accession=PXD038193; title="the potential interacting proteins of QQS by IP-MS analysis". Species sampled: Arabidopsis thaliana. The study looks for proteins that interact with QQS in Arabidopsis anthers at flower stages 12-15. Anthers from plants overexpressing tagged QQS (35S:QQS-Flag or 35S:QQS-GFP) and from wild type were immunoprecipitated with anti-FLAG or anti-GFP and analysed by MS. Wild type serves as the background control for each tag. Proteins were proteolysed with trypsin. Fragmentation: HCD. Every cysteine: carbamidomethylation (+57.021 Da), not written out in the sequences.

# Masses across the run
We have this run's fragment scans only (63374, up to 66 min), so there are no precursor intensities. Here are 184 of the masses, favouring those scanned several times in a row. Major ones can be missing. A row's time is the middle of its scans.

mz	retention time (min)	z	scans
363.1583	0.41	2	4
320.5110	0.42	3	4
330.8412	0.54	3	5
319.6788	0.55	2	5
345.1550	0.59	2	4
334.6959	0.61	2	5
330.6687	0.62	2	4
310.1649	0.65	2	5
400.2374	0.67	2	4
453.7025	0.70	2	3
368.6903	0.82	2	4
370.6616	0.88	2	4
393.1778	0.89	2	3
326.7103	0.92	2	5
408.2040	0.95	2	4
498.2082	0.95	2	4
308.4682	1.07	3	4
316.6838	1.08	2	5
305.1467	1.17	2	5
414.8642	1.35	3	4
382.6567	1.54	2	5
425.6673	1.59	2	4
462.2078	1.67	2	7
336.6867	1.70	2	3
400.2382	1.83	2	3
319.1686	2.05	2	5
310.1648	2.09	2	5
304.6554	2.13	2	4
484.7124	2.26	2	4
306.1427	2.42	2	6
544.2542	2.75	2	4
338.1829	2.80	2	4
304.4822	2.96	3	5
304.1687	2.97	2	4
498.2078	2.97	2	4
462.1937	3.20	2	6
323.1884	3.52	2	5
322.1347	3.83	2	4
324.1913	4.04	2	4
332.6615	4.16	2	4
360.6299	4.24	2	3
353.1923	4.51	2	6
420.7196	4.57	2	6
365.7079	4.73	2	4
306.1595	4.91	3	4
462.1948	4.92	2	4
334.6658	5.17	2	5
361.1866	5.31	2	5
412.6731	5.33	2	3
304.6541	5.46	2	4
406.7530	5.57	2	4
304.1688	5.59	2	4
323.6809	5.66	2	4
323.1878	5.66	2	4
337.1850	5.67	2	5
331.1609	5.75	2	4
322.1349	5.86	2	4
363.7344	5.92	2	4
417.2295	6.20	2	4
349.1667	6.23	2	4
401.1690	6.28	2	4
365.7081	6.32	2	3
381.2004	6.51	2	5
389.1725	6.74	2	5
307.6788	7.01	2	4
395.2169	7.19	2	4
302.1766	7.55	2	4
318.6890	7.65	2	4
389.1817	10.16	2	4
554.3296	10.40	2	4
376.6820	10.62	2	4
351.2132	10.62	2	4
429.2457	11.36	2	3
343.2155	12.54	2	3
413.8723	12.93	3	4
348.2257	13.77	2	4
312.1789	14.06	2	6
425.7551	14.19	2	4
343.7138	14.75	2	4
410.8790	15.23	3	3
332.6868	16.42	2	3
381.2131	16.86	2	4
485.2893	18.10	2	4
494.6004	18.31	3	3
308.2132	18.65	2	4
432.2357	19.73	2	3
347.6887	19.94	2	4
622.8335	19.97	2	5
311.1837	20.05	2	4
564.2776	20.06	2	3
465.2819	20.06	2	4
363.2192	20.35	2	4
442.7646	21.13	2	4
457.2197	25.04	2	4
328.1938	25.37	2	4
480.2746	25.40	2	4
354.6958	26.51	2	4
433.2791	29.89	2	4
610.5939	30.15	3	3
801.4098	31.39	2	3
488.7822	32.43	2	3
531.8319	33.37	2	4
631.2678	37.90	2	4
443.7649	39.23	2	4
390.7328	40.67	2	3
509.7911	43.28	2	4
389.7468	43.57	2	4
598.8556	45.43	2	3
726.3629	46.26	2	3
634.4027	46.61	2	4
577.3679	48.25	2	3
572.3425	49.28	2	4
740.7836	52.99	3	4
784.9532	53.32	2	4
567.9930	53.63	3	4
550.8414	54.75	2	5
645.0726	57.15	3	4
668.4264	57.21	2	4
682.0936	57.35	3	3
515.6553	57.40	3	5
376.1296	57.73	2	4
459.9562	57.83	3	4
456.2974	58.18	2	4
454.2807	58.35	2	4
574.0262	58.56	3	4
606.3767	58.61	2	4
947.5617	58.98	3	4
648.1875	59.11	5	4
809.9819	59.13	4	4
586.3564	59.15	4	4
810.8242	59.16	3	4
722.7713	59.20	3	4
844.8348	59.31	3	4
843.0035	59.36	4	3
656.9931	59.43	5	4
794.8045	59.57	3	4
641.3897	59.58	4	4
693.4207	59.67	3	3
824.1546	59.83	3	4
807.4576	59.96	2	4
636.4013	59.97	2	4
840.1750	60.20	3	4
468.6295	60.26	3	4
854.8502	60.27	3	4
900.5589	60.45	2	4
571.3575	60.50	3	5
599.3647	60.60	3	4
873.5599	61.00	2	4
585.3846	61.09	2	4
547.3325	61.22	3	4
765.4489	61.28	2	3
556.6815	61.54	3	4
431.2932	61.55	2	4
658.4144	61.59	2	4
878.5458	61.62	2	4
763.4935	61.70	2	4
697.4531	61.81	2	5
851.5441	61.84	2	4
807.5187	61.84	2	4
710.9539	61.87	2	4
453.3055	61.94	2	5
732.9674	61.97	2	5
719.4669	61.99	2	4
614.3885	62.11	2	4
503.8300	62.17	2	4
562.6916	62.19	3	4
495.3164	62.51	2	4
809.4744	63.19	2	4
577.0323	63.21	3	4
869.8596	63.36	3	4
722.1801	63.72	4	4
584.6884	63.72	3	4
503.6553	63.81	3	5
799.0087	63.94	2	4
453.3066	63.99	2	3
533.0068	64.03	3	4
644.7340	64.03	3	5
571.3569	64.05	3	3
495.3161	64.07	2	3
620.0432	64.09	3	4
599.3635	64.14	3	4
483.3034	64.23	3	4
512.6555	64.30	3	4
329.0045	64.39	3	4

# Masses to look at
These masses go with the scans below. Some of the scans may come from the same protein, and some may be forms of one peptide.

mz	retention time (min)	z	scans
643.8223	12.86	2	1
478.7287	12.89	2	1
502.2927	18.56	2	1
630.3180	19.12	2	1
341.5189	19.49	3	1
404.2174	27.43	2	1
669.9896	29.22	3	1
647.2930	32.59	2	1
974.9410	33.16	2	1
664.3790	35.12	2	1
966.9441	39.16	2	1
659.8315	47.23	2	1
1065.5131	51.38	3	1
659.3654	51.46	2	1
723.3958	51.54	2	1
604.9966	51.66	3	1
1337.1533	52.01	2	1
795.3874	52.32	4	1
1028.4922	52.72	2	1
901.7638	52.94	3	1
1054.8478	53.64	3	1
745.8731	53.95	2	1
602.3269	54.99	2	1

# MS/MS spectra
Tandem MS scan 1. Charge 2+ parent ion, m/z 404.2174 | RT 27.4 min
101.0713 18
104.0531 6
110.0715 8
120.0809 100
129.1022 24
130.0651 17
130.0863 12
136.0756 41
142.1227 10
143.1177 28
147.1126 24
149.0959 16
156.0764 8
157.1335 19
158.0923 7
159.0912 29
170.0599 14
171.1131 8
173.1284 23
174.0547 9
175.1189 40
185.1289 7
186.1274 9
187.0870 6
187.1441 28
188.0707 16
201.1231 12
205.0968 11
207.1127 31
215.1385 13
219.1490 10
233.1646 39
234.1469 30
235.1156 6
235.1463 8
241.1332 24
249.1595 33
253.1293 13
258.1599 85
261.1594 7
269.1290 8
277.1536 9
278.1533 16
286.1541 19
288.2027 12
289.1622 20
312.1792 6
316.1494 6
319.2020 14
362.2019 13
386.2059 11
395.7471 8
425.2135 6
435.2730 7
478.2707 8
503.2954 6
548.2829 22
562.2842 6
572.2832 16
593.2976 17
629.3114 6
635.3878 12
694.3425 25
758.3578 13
Annotation:
| m/z | ion |
|---|---|
| 104.0531 | imm M |
| 129.1022 | y(1)-H2O |
| 130.0863 | y(1)-NH3 |
| 147.1126 | y(1) |
| 187.1441 | a(2) |
| 215.1385 | b(2) |
| 278.1533 | y(2) |
| 478.2707 | y(4) |
| 593.2976 | y(5) |
| 694.3425 | y(6) |
Best match: LTDSLMK (prob. 85%)
Protein: Actin-7 (ACT7, P53492)

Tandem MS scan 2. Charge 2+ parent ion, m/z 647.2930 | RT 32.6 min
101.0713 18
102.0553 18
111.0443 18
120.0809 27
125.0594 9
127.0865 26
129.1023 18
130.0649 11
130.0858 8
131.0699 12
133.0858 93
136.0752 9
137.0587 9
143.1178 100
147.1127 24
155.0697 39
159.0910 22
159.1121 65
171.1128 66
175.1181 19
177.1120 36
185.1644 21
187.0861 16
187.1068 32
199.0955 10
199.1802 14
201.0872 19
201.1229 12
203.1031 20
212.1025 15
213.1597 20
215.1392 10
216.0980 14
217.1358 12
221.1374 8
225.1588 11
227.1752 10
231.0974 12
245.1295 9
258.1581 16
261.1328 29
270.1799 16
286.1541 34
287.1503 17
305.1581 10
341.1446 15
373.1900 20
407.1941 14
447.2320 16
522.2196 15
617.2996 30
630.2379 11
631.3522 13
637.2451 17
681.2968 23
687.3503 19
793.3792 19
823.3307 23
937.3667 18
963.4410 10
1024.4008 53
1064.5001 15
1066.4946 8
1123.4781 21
Annotation:
| m/z | ion |
|---|---|
| 102.0553 | imm E |
| 129.1023 | y(1)-H2O |
| 130.0858 | y(1)-NH3 |
| 143.1178 | a(2) |
| 147.1127 | y(1) |
| 159.0910 | imm W |
| 171.1128 | b(2) |
| 270.1799 | b(3) |
| 407.1941 | y(3) |
| 522.2196 | y(4) |
| 637.2451 | y(5) |
| 823.3307 | y(6) |
| 937.3667 | y(7) |
| 1024.4008 | y(8) |
| 1123.4781 | y(9) |
Best match: GIVSNWDDMEK (prob. 99%)
Protein: Actin-7 (ACT7, P53492) (or a close relative)

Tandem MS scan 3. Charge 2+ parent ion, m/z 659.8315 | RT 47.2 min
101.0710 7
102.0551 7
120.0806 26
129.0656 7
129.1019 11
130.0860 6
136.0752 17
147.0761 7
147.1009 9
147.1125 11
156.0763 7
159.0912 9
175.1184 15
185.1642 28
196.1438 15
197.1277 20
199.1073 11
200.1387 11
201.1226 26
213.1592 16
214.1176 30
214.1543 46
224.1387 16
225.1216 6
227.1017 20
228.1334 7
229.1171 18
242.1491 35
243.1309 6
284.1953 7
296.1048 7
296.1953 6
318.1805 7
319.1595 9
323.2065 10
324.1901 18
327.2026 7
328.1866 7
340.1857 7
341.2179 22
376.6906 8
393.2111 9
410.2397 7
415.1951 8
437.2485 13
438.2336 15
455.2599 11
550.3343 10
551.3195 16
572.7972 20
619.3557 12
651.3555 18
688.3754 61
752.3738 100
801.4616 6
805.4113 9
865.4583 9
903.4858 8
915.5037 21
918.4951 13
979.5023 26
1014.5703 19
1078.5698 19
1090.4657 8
Annotation:
| m/z | ion |
|---|---|
| 102.0551 | imm E |
| 129.1019 | y(1)-H2O |
| 130.0860 | y(1)-NH3 |
| 147.0761 | a(2) |
| 147.1125 | y(1) |
| 319.1595 | y(3) |
| 572.7972 | y(10)++ |
| 805.4113 | y(7) |
| 918.4951 | y(8) |
Best match: SSPELMELIGDK (prob. 90%)
Protein: Exocyst subunit Exo70 family protein (AT9943_LOCUS3864, A0A7G2E4G3)

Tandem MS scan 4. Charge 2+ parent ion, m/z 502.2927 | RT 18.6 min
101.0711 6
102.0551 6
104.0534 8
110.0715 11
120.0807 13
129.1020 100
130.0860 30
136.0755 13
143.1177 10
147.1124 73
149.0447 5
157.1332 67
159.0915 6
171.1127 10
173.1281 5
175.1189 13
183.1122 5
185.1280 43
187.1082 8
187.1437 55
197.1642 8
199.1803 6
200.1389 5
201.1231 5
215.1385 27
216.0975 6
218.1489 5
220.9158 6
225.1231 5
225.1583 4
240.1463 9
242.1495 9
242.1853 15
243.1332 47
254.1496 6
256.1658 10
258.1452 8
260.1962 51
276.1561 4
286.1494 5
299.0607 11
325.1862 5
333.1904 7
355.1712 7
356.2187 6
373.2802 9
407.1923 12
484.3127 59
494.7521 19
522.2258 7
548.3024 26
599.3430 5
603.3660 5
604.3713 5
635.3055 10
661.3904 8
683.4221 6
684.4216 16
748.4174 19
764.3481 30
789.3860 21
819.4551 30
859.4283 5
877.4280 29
Annotation:
| m/z | ion |
|---|---|
| 129.1020 | y(1)-H2O |
| 130.0860 | y(1)-NH3 |
| 147.1124 | y(1) |
| 157.1332 | a(2) |
| 185.1280 | b(2) |
| 200.1389 | y(2)-H2O |
| 201.1231 | y(2)-NH3 |
| 218.1489 | y(2) |
| 256.1658 | b(3) |
| 258.1452 | internal-SIG |
| 325.1862 | b(4)-H2O |
| 548.3024 | y(6) |
| 661.3904 | y(7) |
| 748.4174 | y(8) |
| 819.4551 | y(9) |
Best match: ALASIGSSVAK (prob. 99%)
Protein: Elongation factor Tu, chloroplastic (TUFA, P17745)

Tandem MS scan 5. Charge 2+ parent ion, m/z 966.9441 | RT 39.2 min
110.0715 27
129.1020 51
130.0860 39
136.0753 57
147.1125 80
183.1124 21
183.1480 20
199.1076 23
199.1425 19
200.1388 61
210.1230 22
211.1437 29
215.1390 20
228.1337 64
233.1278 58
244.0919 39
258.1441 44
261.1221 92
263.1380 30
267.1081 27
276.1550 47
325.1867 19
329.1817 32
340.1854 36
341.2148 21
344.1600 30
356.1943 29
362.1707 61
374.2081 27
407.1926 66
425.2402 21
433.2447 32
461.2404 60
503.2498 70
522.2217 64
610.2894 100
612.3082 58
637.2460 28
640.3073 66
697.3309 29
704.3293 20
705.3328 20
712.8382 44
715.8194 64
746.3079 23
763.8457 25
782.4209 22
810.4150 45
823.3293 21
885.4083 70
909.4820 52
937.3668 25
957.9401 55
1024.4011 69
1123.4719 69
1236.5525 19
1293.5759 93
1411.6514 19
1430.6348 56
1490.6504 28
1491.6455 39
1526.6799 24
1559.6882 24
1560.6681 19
Against scan 2, the neutral mass is about 639.30 Da heavier. The peaks in common include that scan's y(1), y(3), y(4), y(5), y(6), y(7), y(8) and y(9). Shifted by that mass: scan 2's b(2) to 810.4150 (b(7) here), b(3) to 909.4820 (b(8) here).
Annotation:
| m/z | ion |
|---|---|
| 110.0715 | imm H |
| 129.1020 | y(1)-H2O |
| 130.0860 | y(1)-NH3 |
| 136.0753 | imm Y |
| 147.1125 | y(1) |
| 183.1480 | internal-PI-CO |
| 211.1437 | internal-PI |
| 233.1278 | a(2) |
| 258.1441 | y(2)-H2O |
| 261.1221 | b(2) |
| 267.1081 | internal-EH |
| 276.1550 | y(2) |
| 340.1854 | internal-PIE |
| 356.1943 | b(3)-H2O |
| 374.2081 | b(3) |
| 407.1926 | y(3) |
| 503.2498 | b(4) |
| 522.2217 | y(4) |
| 612.3082 | a(5) |
| 637.2460 | y(5) |
| 640.3073 | b(5) |
| 697.3309 | b(6) |
| 715.8194 | y(12)++ |
| 763.8457 | b(13)++ |
| 782.4209 | a(7) |
| 810.4150 | b(7) |
| 823.3293 | y(6) |
| 885.4083 | y(15)++ |
| 909.4820 | b(8) |
| 937.3668 | y(7) |
| 957.9401 | p-H2O++ |
| 1024.4011 | y(8) |
| 1123.4719 | y(9) |
| 1236.5525 | y(10) |
| 1293.5759 | y(11) |
| 1411.6514 | b(12) |
| 1430.6348 | y(12) |
| 1526.6799 | b(13) |
| 1559.6882 | y(13) |
Best match: YPIEHGIVSNWDDMEK (prob. 99%)
Protein: Actin-7 (ACT7, P53492) (or a close relative)

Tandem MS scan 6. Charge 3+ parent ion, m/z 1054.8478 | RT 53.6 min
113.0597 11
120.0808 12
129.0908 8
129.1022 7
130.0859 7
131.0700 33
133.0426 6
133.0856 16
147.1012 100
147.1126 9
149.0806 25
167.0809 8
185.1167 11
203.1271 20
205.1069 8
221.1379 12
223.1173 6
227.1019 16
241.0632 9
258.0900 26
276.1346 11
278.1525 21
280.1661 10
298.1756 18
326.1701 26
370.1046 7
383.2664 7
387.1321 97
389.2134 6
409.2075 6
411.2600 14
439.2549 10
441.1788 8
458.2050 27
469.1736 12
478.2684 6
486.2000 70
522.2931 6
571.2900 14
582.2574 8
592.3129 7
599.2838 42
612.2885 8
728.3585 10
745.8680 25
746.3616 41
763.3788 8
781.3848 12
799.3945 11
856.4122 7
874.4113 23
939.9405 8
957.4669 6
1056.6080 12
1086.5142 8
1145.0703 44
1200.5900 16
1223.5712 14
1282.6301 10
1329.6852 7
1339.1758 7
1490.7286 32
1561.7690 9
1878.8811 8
Annotation:
| m/z | ion |
|---|---|
| 120.0808 | imm F |
| 129.1022 | y(1)-H2O |
| 130.0859 | y(1)-NH3 |
| 133.0426 | a(1) |
| 147.1126 | y(1) |
| 227.1019 | internal-PE |
| 258.0900 | b(2) |
| 276.1346 | internal-FQ |
| 278.1525 | y(2) |
| 280.1661 | internal-PSL-H2O |
| 298.1756 | internal-PSL |
| 326.1701 | internal-PEV |
| 387.1321 | b(3) |
| 411.2600 | internal-PSLI |
| 439.2549 | internal-PEVL |
| 458.2050 | a(4) |
| 478.2684 | y(4) |
| 486.2000 | b(4) |
| 571.2900 | a(5) |
| 592.3129 | y(5) |
| 599.2838 | b(5) |
| 612.2885 | y(10)++ |
| 745.8680 | y(13)++ |
| 746.3616 | b(6) |
| 781.3848 | y(14)++ |
| 856.4122 | y(7) |
| 874.4113 | b(7) |
| 939.9405 | y(17)++ |
| 957.4669 | y(8) |
| 1086.5142 | y(9) |
| 1145.0703 | y(21)++ |
| 1200.5900 | y(22)-NH3++ |
| 1223.5712 | y(10) |
| 1282.6301 | y(23)++ |
| 1339.1758 | y(24)++ |
| 1490.7286 | y(13) |
| 1561.7690 | y(14) |
| 1878.8811 | y(17) |
Best match: CPEVLFQPSLIGMEAPGIHETTYNSIMK (prob. 99%)
Protein: Actin-7 (ACT7, P53492)

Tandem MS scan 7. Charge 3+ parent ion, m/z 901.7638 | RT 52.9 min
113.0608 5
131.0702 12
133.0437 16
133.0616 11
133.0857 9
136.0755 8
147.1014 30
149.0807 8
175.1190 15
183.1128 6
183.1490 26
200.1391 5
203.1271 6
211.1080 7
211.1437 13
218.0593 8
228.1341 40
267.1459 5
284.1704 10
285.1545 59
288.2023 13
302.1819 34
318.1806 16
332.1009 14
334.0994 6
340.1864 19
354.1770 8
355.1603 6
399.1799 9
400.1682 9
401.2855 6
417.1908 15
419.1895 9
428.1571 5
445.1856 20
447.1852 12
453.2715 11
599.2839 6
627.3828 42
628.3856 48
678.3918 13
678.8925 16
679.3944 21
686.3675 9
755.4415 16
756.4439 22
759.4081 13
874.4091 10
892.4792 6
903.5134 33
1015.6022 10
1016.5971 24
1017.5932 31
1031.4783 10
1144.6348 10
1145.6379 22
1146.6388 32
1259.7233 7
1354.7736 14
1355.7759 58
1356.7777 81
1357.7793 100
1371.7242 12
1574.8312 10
Annotation:
| m/z | ion |
|---|---|
| 133.0437 | a(1) |
| 133.0616 | y(1) |
| 136.0755 | imm Y |
| 599.2839 | b(5) |
| 874.4091 | b(7) |
| 1031.4783 | y(9) |
Best match: CPEVLFQPSLIGMEAPGIHETTYN (prob. 45%)
Protein: Actin-7 (ACT7, P53492), if the peptide is right

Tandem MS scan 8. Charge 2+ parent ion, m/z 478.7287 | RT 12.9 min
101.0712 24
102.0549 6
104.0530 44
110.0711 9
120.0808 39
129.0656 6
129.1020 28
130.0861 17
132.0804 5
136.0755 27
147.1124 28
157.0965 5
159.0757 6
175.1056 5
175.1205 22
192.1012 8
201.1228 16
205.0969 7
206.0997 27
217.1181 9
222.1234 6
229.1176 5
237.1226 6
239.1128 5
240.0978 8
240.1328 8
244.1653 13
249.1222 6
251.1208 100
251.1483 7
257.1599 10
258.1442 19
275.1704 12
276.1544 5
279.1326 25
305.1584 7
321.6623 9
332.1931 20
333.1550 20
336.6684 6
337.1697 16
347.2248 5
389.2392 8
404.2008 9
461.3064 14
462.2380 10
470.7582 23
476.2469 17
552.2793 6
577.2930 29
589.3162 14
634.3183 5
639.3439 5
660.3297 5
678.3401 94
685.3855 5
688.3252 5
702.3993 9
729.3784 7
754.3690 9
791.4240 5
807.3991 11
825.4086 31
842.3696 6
Annotation:
| m/z | ion |
|---|---|
| 102.0549 | imm E |
| 104.0530 | imm M |
| 120.0808 | imm F |
| 175.1205 | y(1) |
| 249.1222 | internal-FT |
| 251.1208 | a(2) |
| 404.2008 | y(7)-H2O++ |
| 476.2469 | y(4) |
| 577.2930 | y(5) |
| 660.3297 | y(6)-H2O |
| 678.3401 | y(6) |
| 807.3991 | y(7)-H2O |
| 825.4086 | y(7) |
Best match: MFTTTAER (prob. 99%)
Protein: Actin-7 (ACT7, P53492) (or a close relative)

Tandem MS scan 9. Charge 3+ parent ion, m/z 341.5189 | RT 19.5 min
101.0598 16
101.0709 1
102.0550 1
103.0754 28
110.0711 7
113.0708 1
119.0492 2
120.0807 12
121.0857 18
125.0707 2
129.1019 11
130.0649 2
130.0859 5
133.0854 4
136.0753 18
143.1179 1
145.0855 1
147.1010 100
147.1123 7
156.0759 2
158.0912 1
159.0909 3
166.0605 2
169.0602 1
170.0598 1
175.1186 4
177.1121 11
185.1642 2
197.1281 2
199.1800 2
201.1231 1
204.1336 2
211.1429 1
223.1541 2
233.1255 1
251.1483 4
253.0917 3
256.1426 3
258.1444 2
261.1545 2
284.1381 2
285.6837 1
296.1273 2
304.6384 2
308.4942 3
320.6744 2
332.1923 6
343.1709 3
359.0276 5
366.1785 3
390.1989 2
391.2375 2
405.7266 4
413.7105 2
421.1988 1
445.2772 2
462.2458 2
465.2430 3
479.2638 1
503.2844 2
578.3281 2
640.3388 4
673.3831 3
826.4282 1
Annotation:
| m/z | ion |
|---|---|
| 102.0550 | imm E |
| 110.0711 | imm H |
| 129.1019 | y(1)-H2O |
| 130.0859 | y(1)-NH3 |
| 147.1123 | y(1) |
| 159.0909 | imm W |
| 197.1281 | b(2) |
| 204.1336 | y(2) |
| 261.1545 | y(3) |
| 308.4942 | y(8)+++ |
| 320.6744 | y(6)++ |
| 390.1989 | y(4) |
| 413.7105 | y(7)++ |
| 462.2458 | y(8)++ |
| 503.2844 | y(5) |
| 640.3388 | y(6) |
| 826.4282 | y(7) |
Best match: VPWHIEGGK (prob. 90%)
Protein: Probable methyltransferase PMT24 (At1g29470, Q6NPR7) (or a close relative)
Probably co-isolated: VLHDLLGQK, charge 3, m/z 341.54; its peaks: y(3) 332.1923, y(4) 445.2772, b(4) 465.2430, b(5) 578.3281, y(6) 673.3831

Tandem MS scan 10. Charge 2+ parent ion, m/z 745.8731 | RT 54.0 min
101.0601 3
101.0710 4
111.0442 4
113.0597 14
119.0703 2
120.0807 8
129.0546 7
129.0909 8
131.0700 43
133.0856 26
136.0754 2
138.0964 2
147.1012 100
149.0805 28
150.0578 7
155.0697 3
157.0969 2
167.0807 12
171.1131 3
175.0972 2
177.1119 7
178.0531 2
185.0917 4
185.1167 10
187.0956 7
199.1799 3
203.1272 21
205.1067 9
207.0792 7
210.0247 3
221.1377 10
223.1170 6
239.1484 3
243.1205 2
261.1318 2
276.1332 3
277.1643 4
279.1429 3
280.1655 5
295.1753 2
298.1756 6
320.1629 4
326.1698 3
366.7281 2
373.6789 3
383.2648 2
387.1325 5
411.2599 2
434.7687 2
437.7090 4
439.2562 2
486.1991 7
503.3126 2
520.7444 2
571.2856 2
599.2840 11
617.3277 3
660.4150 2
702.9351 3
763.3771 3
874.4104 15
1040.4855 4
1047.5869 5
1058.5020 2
Relative to scan 6, this peptide measures about 1671.79 Da lighter. Shared peaks include that scan's b(3), b(4), b(5) and b(7).
Annotation:
| m/z | ion |
|---|---|
| 101.0710 | imm Q |
| 120.0807 | imm F |
| 150.0578 | y(1) |
| 207.0792 | y(2) |
| 320.1629 | y(3) |
| 387.1325 | b(3) |
| 486.1991 | b(4) |
| 571.2856 | a(5) |
| 599.2840 | b(5) |
| 617.3277 | y(6) |
| 874.4104 | b(7) |
| 1040.4855 | b(9)-H2O |
| 1058.5020 | b(9) |
Best match: CPEVLFQPSLIGM (prob. 90%)
Protein: Actin-7 (ACT7, P53492)

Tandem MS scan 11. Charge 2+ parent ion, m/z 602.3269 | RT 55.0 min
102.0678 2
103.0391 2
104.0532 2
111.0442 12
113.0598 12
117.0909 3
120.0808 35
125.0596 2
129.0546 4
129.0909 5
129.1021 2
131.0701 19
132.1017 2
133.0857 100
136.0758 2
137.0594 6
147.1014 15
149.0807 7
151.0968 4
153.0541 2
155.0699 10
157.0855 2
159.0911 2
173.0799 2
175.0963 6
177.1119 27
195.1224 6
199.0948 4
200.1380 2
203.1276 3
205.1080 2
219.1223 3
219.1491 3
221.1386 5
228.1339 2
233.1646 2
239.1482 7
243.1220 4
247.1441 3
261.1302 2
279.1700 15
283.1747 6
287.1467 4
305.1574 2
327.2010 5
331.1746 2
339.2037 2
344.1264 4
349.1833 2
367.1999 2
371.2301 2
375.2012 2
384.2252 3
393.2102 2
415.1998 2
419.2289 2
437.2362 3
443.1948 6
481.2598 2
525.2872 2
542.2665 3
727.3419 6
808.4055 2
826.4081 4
Annotation:
| m/z | ion |
|---|---|
| 104.0532 | imm M |
| 120.0808 | imm F |
| 132.1017 | y(1) |
| 200.1380 | a(2) |
| 228.1339 | b(2) |
| 279.1700 | y(2) |
| 367.1999 | b(4)-NH3 |
| 384.2252 | b(4) |
| 727.3419 | b(7) |
| 808.4055 | b(8)-H2O |
| 826.4081 | b(8) |
Best match: QVGVPDMVVFL (prob. 75%)
Protein: Elongation factor Tu, chloroplastic (TUFA, P17745), if the peptide is right

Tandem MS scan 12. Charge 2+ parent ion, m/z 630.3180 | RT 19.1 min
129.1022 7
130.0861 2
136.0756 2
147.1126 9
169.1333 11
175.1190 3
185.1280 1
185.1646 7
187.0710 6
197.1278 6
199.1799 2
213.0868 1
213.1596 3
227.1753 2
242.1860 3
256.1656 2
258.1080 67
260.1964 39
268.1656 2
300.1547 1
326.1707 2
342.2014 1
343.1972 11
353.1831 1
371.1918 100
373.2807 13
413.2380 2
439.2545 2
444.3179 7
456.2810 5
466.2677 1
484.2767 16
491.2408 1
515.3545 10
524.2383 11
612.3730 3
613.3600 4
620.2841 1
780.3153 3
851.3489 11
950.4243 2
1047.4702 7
Annotation:
| m/z | ion |
|---|---|
| 175.1190 | y(1) |
| 185.1646 | a(2) |
| 213.1596 | b(2) |
| 491.2408 | y(4) |
| 524.2383 | y(9)++ |
| 620.2841 | y(5) |
| 780.3153 | y(6) |
| 851.3489 | y(7) |
| 950.4243 | y(8) |
| 1047.4702 | y(9) |
Best match: IVPVACEQGMR (prob. 90%)
Protein: Elongation factor Tu, chloroplastic (TUFA, P17745)

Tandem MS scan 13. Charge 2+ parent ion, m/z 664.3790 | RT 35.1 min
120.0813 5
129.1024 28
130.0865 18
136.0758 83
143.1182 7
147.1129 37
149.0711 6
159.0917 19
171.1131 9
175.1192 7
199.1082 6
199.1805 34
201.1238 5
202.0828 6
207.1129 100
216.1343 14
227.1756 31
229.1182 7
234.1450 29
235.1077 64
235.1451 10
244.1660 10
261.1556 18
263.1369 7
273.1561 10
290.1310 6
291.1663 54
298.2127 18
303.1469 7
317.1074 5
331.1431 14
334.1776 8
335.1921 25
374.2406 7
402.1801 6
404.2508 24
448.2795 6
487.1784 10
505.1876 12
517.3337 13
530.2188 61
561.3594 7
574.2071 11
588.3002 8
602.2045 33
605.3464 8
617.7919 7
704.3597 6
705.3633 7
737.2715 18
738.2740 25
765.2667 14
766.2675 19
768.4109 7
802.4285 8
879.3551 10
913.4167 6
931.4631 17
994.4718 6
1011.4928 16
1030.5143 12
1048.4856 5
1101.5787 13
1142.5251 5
Annotation:
| m/z | ion |
|---|---|
| 129.1024 | y(1)-H2O |
| 130.0865 | y(1)-NH3 |
| 147.1129 | y(1) |
| 199.1805 | a(2) |
| 227.1756 | b(2) |
| 244.1660 | y(2) |
| 298.2127 | b(3) |
| 588.3002 | y(5) |
| 802.4285 | y(7) |
| 1101.5787 | y(10) |
Best match: LLAVETLTENPK (prob. 99%)
Protein: Elongation factor Tu, chloroplastic (TUFA, P17745)

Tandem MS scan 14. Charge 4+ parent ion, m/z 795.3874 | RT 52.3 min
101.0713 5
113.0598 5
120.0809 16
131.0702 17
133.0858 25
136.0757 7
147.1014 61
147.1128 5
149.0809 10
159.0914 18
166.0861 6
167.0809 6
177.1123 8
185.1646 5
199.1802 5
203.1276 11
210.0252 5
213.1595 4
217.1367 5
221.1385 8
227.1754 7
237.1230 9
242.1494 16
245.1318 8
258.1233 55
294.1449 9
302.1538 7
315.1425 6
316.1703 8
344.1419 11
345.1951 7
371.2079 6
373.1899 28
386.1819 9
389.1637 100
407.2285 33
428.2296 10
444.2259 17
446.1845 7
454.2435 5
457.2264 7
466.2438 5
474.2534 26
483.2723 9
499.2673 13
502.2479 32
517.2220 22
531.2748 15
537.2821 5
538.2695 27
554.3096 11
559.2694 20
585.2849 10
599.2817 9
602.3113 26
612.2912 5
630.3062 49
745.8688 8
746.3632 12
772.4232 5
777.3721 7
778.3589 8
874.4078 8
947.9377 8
Against scan 6, the neutral mass is about 16.00 Da heavier. Recurring here: scan 6's b(5), b(6), b(7), y(1), y(10)++ and y(13)++. Moved by the same mass, divided by the ion's charge: scan 6's y(17)++ to 947.9377.
Annotation:
| m/z | ion |
|---|---|
| 101.0713 | imm Q |
| 120.0809 | imm F |
| 136.0757 | imm Y |
| 147.1128 | y(1) |
| 599.2817 | b(5) |
| 612.2912 | y(10)++ |
| 745.8688 | y(13)++ |
| 746.3632 | b(6) |
| 874.4078 | b(7) |
| 947.9377 | y(17)++ |
Best match: CPEVLFQPSLIGM[Oxidation]EAPGIHETTYNSIMK (prob. 80%) / CPEVLFQPSLIGMEAPGIHETTYNSIM[Oxidation]K (prob. 10%)
Protein: Actin-7 (ACT7, P53492)

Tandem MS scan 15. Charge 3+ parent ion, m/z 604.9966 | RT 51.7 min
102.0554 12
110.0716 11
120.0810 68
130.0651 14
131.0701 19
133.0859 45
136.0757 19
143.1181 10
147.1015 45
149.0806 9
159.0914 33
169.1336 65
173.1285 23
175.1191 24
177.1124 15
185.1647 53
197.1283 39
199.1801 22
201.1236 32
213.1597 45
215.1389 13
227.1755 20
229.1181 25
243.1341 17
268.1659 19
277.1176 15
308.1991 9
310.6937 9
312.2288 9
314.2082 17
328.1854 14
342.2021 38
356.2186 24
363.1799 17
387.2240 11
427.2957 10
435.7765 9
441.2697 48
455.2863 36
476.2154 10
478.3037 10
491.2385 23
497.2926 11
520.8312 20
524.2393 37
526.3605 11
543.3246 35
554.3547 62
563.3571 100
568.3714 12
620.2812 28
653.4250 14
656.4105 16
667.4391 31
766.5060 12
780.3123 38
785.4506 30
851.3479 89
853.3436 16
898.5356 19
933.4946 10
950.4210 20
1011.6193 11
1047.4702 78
Against scan 12, the neutral mass is about 553.35 Da heavier. The peaks in common include that scan's y(1), y(4), y(5), y(6), y(7), y(8), y(9) and y(9)++.
Annotation:
| m/z | ion |
|---|---|
| 102.0554 | imm E |
| 175.1191 | y(1) |
| 185.1647 | a(2) |
| 213.1597 | b(2) |
| 268.1659 | internal-PVA |
| 312.2288 | b(3) |
| 328.1854 | internal-VVE |
| 342.2021 | internal-VEL |
| 356.2186 | internal-ELI |
| 363.1799 | y(3) |
| 441.2697 | b(4) |
| 455.2863 | internal-VELI |
| 491.2385 | y(4) |
| 524.2393 | y(9)++ |
| 526.3605 | a(5) |
| 554.3547 | b(5) |
| 620.2812 | y(5) |
| 667.4391 | b(6) |
| 766.5060 | b(7) |
| 780.3123 | y(6) |
| 851.3479 | y(7) |
| 950.4210 | y(8) |
| 1047.4702 | y(9) |
Best match: IVVELIVPVACEQGMR (prob. 99%)
Protein: Elongation factor Tu, chloroplastic (TUFA, P17745)

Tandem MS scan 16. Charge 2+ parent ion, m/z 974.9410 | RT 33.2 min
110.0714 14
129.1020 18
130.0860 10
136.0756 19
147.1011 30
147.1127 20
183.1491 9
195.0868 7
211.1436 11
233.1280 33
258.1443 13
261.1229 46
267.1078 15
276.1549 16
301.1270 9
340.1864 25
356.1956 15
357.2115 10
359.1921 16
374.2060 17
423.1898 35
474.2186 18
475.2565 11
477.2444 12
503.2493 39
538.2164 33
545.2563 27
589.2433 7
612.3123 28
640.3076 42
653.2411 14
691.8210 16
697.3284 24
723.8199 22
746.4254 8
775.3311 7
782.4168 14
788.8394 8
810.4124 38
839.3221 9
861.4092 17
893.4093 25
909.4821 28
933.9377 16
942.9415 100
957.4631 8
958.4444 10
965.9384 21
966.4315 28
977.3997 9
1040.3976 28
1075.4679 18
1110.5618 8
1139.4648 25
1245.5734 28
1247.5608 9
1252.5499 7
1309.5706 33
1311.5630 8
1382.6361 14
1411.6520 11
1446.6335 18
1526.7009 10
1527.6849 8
Compared with scan 5, this peptide measures about 15.99 Da heavier. The peaks in common include that scan's b(5), b(6), b(7), b(8), b(12), b(13), y(1) and y(2). Moved by the same mass: that scan's y(3) to 423.1898, y(4) to 538.2164, y(5) to 653.2411, y(6) to 839.3221, y(8) to 1040.3976.
Annotation:
| m/z | ion |
|---|---|
| 110.0714 | imm H |
| 129.1020 | y(1)-H2O |
| 130.0860 | y(1)-NH3 |
| 136.0756 | imm Y |
| 147.1127 | y(1) |
| 183.1491 | internal-PI-CO |
| 195.0868 | internal-HG |
| 211.1436 | internal-PI |
| 233.1280 | a(2) |
| 258.1443 | y(2)-H2O |
| 261.1229 | b(2) |
| 267.1078 | internal-EH |
| 276.1549 | y(2) |
| 301.1270 | internal-NW |
| 340.1864 | internal-PIE |
| 356.1956 | b(3)-H2O |
| 357.2115 | internal-GIVS |
| 359.1921 | y(3)-CH4SO |
| 374.2060 | b(3) |
| 423.1898 | y(3) |
| 474.2186 | y(4)-CH4SO |
| 475.2565 | a(4) |
| 477.2444 | internal-PIEH |
| 503.2493 | b(4) |
| 538.2164 | y(4) |
| 589.2433 | y(5)-CH4SO |
| 612.3123 | a(5) |
| 640.3076 | b(5) |
| 653.2411 | y(5) |
| 691.8210 | y(12)-CH4SO++ |
| 697.3284 | b(6) |
| 723.8199 | y(12)++ |
| 782.4168 | a(7) |
| 810.4124 | b(7) |
| 839.3221 | y(6) |
| 861.4092 | y(15)-CH4SO++ |
| 893.4093 | y(15)++ |
| 909.4821 | b(8) |
| 942.9415 | p-CH4SO++ |
| 965.9384 | p-H2O++ |
| 966.4315 | p-NH3++ |
| 1040.3976 | y(8) |
| 1075.4679 | y(9)-CH4SO |
| 1110.5618 | b(10) |
| 1139.4648 | y(9) |
| 1245.5734 | y(11)-CH4SO |
| 1252.5499 | y(10) |
| 1309.5706 | y(11) |
| 1382.6361 | y(12)-CH4SO |
| 1411.6520 | b(12) |
| 1446.6335 | y(12) |
| 1526.7009 | b(13) |
Best match: YPIEHGIVSNWDDM[Oxidation]EK (prob. 99%)
Protein: Actin-7 (ACT7, P53492) (or a close relative)

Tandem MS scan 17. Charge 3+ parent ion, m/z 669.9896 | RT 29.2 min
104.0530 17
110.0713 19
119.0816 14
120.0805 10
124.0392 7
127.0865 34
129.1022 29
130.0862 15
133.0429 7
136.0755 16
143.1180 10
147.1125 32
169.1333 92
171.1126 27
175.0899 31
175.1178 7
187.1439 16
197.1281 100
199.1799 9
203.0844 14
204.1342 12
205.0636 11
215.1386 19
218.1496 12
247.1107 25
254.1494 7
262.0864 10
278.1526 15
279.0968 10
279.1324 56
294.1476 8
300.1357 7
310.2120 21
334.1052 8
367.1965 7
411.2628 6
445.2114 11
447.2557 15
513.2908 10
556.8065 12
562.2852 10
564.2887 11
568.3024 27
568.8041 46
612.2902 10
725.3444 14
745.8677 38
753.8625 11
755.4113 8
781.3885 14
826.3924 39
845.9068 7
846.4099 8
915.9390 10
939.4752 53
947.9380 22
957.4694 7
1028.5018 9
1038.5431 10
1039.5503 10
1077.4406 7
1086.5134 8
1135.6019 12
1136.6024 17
Against scan 6, the neutral mass is about 1154.57 Da lighter. Shared peaks include scan 6's y(1), y(2), y(8), y(9), y(10)++, y(13)++ and y(14)++.
Annotation:
| m/z | ion |
|---|---|
| 104.0530 | imm M |
| 110.0713 | imm H |
| 129.1022 | y(1)-H2O |
| 130.0862 | y(1)-NH3 |
| 136.0755 | imm Y |
| 143.1180 | a(2) |
| 147.1125 | y(1) |
| 171.1126 | b(2) |
| 254.1494 | b(3)-CH4SO |
| 278.1526 | y(2) |
| 300.1357 | b(3)-H2O |
| 334.1052 | internal-GM[Oxidation]E |
| 612.2902 | y(10)++ |
| 745.8677 | y(13)++ |
| 781.3885 | y(14)++ |
| 845.9068 | y(15)++ |
| 846.4099 | y(15)++ 13C |
| 915.9390 | y(17)-CH4SO++ |
| 947.9380 | y(17)++ |
| 957.4694 | y(8) |
| 1086.5134 | y(9) |
Best match: IGM[Oxidation]EAPGIHETTYNSIMK (prob. 99%)
Protein: Actin-7 (ACT7, P53492)

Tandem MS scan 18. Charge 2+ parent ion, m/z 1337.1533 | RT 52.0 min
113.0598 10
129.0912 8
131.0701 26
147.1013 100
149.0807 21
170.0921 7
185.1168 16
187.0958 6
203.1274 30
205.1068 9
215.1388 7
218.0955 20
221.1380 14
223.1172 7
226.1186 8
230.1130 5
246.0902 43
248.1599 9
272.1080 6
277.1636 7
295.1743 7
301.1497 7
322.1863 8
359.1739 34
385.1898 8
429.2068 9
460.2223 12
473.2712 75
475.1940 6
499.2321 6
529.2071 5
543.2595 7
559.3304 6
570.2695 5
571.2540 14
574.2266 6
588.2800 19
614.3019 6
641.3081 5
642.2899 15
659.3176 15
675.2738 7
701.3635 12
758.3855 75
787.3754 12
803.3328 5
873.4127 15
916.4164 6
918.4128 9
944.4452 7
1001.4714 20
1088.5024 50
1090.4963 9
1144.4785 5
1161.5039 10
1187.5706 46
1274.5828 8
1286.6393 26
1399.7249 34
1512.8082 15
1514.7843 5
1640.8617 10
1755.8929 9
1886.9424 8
Annotation:
| m/z | ion |
|---|---|
| 215.1388 | internal-IT |
| 218.0955 | a(2) |
| 226.1186 | internal-PQ |
| 230.1130 | internal-QT |
| 246.0902 | b(2) |
| 248.1599 | y(2) |
| 301.1497 | internal-TGAA |
| 359.1739 | b(3) |
| 460.2223 | b(4) |
| 473.2712 | y(4) |
| 499.2321 | b(5)-H2O |
| 570.2695 | b(6)-H2O |
| 571.2540 | b(6)-NH3 |
| 588.2800 | b(6) |
| 641.3081 | b(7)-H2O |
| 642.2899 | b(7)-NH3 |
| 659.3176 | b(7) |
| 701.3635 | y(6) |
| 758.3855 | y(7) |
| 787.3754 | b(8) |
| 873.4127 | y(8) |
| 918.4128 | b(9) |
| 944.4452 | y(9) |
| 1001.4714 | y(10) |
| 1088.5024 | y(11) |
| 1144.4785 | b(12)-NH3 |
| 1161.5039 | b(12) |
| 1187.5706 | y(12) |
| 1274.5828 | b(13) |
| 1286.6393 | y(13) |
| 1399.7249 | y(14) |
| 1512.8082 | y(15) |
| 1640.8617 | y(17) |
| 1755.8929 | y(18) |
| 1886.9424 | y(19) |
Best match: NMITGAAQMDGAILVVSGADGPMPQTK (prob. 99%)
Protein: Elongation factor Tu, chloroplastic (TUFA, P17745)

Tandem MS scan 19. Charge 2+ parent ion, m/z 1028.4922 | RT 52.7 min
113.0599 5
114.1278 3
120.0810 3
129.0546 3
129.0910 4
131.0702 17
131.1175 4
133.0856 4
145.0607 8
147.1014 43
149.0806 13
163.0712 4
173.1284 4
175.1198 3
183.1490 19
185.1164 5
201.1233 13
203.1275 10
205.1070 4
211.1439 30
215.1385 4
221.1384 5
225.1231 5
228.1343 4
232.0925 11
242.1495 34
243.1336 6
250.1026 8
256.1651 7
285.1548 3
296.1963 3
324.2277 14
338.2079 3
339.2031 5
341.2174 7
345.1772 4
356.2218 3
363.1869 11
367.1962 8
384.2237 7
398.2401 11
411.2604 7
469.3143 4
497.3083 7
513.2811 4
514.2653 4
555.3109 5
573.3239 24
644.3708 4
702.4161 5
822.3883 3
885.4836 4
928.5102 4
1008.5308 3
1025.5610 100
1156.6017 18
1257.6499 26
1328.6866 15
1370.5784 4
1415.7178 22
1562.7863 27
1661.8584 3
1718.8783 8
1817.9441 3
Annotation:
| m/z | ion |
|---|---|
| 120.0810 | imm F |
| 145.0607 | y(2)-H2O |
| 163.0712 | y(2) |
| 215.1385 | a(2) |
| 225.1231 | b(2)-H2O |
| 232.0925 | y(3)-H2O |
| 243.1336 | b(2) |
| 250.1026 | y(3) |
| 338.2079 | b(3)-H2O |
| 345.1772 | y(4)-H2O |
| 356.2218 | b(3) |
| 363.1869 | y(4) |
| 555.3109 | y(6)-H2O |
| 573.3239 | y(6) |
| 822.3883 | b(7) |
| 1370.5784 | b(12) |
Best match: ELLSSYEFNGDDIPIISGS (prob. 90%)
Protein: Elongation factor Tu, chloroplastic (TUFA, P17745)

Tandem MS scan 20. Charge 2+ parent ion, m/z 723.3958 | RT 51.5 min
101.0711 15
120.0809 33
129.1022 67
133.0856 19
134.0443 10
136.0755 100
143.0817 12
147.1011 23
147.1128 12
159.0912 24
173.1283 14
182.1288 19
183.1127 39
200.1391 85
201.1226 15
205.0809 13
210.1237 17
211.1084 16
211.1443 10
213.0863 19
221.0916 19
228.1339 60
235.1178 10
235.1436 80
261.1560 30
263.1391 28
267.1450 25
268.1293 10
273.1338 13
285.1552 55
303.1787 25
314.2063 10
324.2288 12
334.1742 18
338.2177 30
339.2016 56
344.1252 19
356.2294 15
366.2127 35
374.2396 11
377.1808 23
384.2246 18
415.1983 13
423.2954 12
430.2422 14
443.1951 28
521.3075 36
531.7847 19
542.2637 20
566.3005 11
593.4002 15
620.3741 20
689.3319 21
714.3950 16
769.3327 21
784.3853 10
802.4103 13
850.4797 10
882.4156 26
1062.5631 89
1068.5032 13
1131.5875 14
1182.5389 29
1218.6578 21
Annotation:
| m/z | ion |
|---|---|
| 101.0711 | a(1) |
| 120.0809 | imm F |
| 129.1022 | y(1)-H2O |
| 147.1128 | y(1) |
| 200.1391 | a(2) |
| 210.1237 | b(2)-H2O |
| 211.1084 | b(2)-NH3 |
| 228.1339 | b(2) |
| 261.1560 | y(2) |
| 267.1450 | b(3)-H2O |
| 268.1293 | b(3)-NH3 |
| 285.1552 | b(3) |
| 344.1252 | internal-PDM |
| 356.2294 | y(3)-H2O |
| 366.2127 | b(4)-H2O |
| 374.2396 | y(3) |
| 384.2246 | b(4) |
| 443.1951 | internal-VPDM |
| 521.3075 | y(4) |
| 531.7847 | y(9)++ |
| 542.2637 | internal-PDMVV |
| 620.3741 | y(5) |
| 689.3319 | internal-PDMVVF |
| 714.3950 | p-H2O++ |
| 850.4797 | y(7) |
| 1062.5631 | y(9) |
| 1218.6578 | y(11) |
Best match: QVGVPDMVVFLNK (prob. 99%)
Protein: Elongation factor Tu, chloroplastic (TUFA, P17745)

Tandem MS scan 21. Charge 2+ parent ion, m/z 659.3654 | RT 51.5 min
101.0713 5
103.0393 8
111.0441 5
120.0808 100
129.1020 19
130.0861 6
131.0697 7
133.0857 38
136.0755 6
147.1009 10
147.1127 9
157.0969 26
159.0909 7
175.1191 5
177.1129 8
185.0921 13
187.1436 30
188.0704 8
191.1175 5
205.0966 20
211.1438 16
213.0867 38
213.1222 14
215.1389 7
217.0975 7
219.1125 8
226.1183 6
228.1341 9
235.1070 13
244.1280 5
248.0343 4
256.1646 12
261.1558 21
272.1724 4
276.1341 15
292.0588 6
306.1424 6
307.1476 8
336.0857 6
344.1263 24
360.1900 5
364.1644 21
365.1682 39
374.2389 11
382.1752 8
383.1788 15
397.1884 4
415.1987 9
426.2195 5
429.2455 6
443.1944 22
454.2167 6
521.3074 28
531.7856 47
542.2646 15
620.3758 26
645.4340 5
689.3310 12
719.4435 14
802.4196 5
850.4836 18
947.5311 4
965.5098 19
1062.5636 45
Relative to scan 20, this peptide measures about 128.06 Da lighter. Shared peaks include scan 20's y(1), y(2), y(3), y(4), y(5), y(7), y(9) and y(9)++. Moved by the same mass: scan 20's b(3) to 157.0969 (b(2) here), b(4) to 256.1646 (b(3) here).
Annotation:
| m/z | ion |
|---|---|
| 120.0808 | imm F |
| 129.1020 | a(2) |
| 130.0861 | y(1)-NH3 |
| 147.1127 | y(1) |
| 157.0969 | b(2) |
| 185.0921 | internal-PD-CO |
| 213.0867 | internal-PD |
| 228.1341 | internal-LN |
| 244.1280 | y(2)-NH3 |
| 256.1646 | b(3) |
| 261.1558 | y(2) |
| 344.1263 | internal-PDM |
| 374.2389 | y(3) |
| 443.1944 | internal-VPDM |
| 521.3074 | y(4) |
| 531.7856 | y(9)++ |
| 542.2646 | internal-PDMVV |
| 620.3758 | y(5) |
| 689.3310 | internal-PDMVVF |
| 719.4435 | y(6) |
| 850.4836 | y(7) |
| 965.5098 | y(8) |
| 1062.5636 | y(9) |
Best match: VGVPDMVVFLNK (prob. 99%)
Protein: Elongation factor Tu, chloroplastic (TUFA, P17745)

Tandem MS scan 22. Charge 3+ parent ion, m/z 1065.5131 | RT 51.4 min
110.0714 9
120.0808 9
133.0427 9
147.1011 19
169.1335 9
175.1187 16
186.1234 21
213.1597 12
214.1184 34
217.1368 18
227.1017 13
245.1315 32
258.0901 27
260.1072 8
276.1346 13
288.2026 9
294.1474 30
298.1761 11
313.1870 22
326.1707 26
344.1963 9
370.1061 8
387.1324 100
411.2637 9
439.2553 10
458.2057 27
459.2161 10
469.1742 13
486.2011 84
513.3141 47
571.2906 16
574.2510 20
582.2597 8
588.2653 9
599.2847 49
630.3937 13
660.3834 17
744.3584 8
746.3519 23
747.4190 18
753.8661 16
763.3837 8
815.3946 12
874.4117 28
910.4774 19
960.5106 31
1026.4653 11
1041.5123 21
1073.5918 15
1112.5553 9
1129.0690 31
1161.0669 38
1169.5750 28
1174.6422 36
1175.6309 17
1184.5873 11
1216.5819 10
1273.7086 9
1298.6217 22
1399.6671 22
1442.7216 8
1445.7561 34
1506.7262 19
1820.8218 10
Against scan 6, the neutral mass is about 32.00 Da heavier. The peaks in common include that scan's b(2), b(3), b(4), b(5), b(6) and b(7). Moved by the same mass, divided by the ion's charge: scan 6's y(21)++ to 1161.0669, y(23)++ to 1298.6217.
Annotation:
| m/z | ion |
|---|---|
| 110.0714 | imm H |
| 120.0808 | imm F |
| 133.0427 | a(1) |
| 258.0901 | b(2) |
| 294.1474 | y(2) |
| 298.1761 | internal-PSL |
| 326.1707 | internal-PEV |
| 387.1324 | b(3) |
| 439.2553 | internal-PEVL |
| 458.2057 | a(4) |
| 486.2011 | b(4) |
| 571.2906 | a(5) |
| 599.2847 | b(5) |
| 746.3519 | b(6) |
| 753.8661 | y(13)++ |
| 874.4117 | b(7) |
| 1161.0669 | y(21)++ |
| 1216.5819 | y(22)-NH3++ |
| 1298.6217 | y(23)++ |
| 1442.7216 | y(13)-CH4SO |
| 1506.7262 | y(13) |
Best match: CPEVLFQPSLIGM[Oxidation]EAPGIHETTYNSIM[Oxidation]K (prob. 90%)
Protein: Actin-7 (ACT7, P53492)

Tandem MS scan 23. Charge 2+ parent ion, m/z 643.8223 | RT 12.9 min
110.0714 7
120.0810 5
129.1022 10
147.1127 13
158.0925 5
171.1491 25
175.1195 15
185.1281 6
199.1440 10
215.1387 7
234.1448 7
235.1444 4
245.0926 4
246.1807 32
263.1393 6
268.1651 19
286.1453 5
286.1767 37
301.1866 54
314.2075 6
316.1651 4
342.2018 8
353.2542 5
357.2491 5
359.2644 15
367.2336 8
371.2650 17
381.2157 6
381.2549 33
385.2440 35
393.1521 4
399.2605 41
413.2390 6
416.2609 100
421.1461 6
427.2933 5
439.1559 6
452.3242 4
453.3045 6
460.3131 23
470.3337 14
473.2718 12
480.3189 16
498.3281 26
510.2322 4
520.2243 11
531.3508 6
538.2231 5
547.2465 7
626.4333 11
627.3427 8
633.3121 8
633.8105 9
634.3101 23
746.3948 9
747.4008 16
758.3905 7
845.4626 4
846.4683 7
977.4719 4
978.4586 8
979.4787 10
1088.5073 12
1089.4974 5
Against scan 18, the neutral mass is about 1386.66 Da lighter. Shared peaks include scan 18's y(4), y(7) and y(11).
Annotation:
| m/z | ion |
|---|---|
| 129.1022 | y(1)-H2O |
| 147.1127 | y(1) |
| 171.1491 | a(2) |
| 199.1440 | b(2) |
| 268.1651 | b(3)-H2O |
| 286.1767 | b(3) |
| 473.2718 | y(4) |
| 758.3905 | y(7) |
| 1088.5073 | y(11) |
Best match: VVSGADGPMPQTK (prob. 60%)
Protein: Elongation factor Tu, chloroplastic (TUFA, P17745), if the peptide is right

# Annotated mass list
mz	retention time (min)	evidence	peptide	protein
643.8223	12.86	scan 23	VVSGADGPMPQTK (uncertain)	TUFA, if the peptide is right
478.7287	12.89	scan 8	MFTTTAER	ACT7 (or a close relative)
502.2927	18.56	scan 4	ALASIGSSVAK	TUFA
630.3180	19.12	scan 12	IVPVACEQGMR	TUFA
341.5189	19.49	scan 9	VPWHIEGGK	At1g29470 (or a close relative)
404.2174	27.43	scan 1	LTDSLMK	ACT7
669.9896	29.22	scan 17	IGM[Oxidation]EAPGIHETTYNSIMK	ACT7
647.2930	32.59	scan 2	GIVSNWDDMEK	ACT7 (or a close relative)
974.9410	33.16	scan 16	YPIEHGIVSNWDDM[Oxidation]EK	ACT7 (or a close relative)
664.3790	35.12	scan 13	LLAVETLTENPK	TUFA
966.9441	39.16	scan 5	YPIEHGIVSNWDDMEK	ACT7 (or a close relative)
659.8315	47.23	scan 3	SSPELMELIGDK	Exocyst subunit Exo70 family protein (A0A7G2E4G3)
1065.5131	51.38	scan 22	CPEVLFQPSLIGM[Oxidation]EAPGIHETTYNSIM[Oxidation]K	ACT7
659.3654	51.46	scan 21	VGVPDMVVFLNK	TUFA
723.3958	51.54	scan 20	QVGVPDMVVFLNK	TUFA
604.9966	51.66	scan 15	IVVELIVPVACEQGMR	TUFA
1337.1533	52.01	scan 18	NMITGAAQMDGAILVVSGADGPMPQTK	TUFA
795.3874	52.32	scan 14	CPEVLFQPSLIGM[Oxidation]EAPGIHETTYNSIMK (site uncertain)	ACT7
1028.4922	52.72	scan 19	ELLSSYEFNGDDIPIISGS	TUFA
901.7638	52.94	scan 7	CPEVLFQPSLIGMEAPGIHETTYN (only a guess)	ACT7, if the peptide is right
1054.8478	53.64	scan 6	CPEVLFQPSLIGMEAPGIHETTYNSIMK	ACT7
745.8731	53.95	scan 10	CPEVLFQPSLIGM	ACT7
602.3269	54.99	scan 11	QVGVPDMVVFL (uncertain)	TUFA, if the peptide is right

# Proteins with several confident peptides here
- Scans 1, 2, 5, 6, 8, 10, 14, 16, 17 and 22: 7 peptides of Actin-7 (ACT7, P53492). These scans cover residues 71-86, 187-193, 201-208 and 259-286 of its 377 residues. 3 of the peptides could also come from a close relative. Scan 7 may belong here too.
- Scans 4, 12, 13, 15, 18, 19, 20 and 21: 8 peptides of Elongation factor Tu, chloroplastic (TUFA, P17745). These scans cover residues 102-112, 158-184, 192-204, 223-241, 243-254 and 441-456 of its 476 residues. Scans 11 and 23 may belong here too.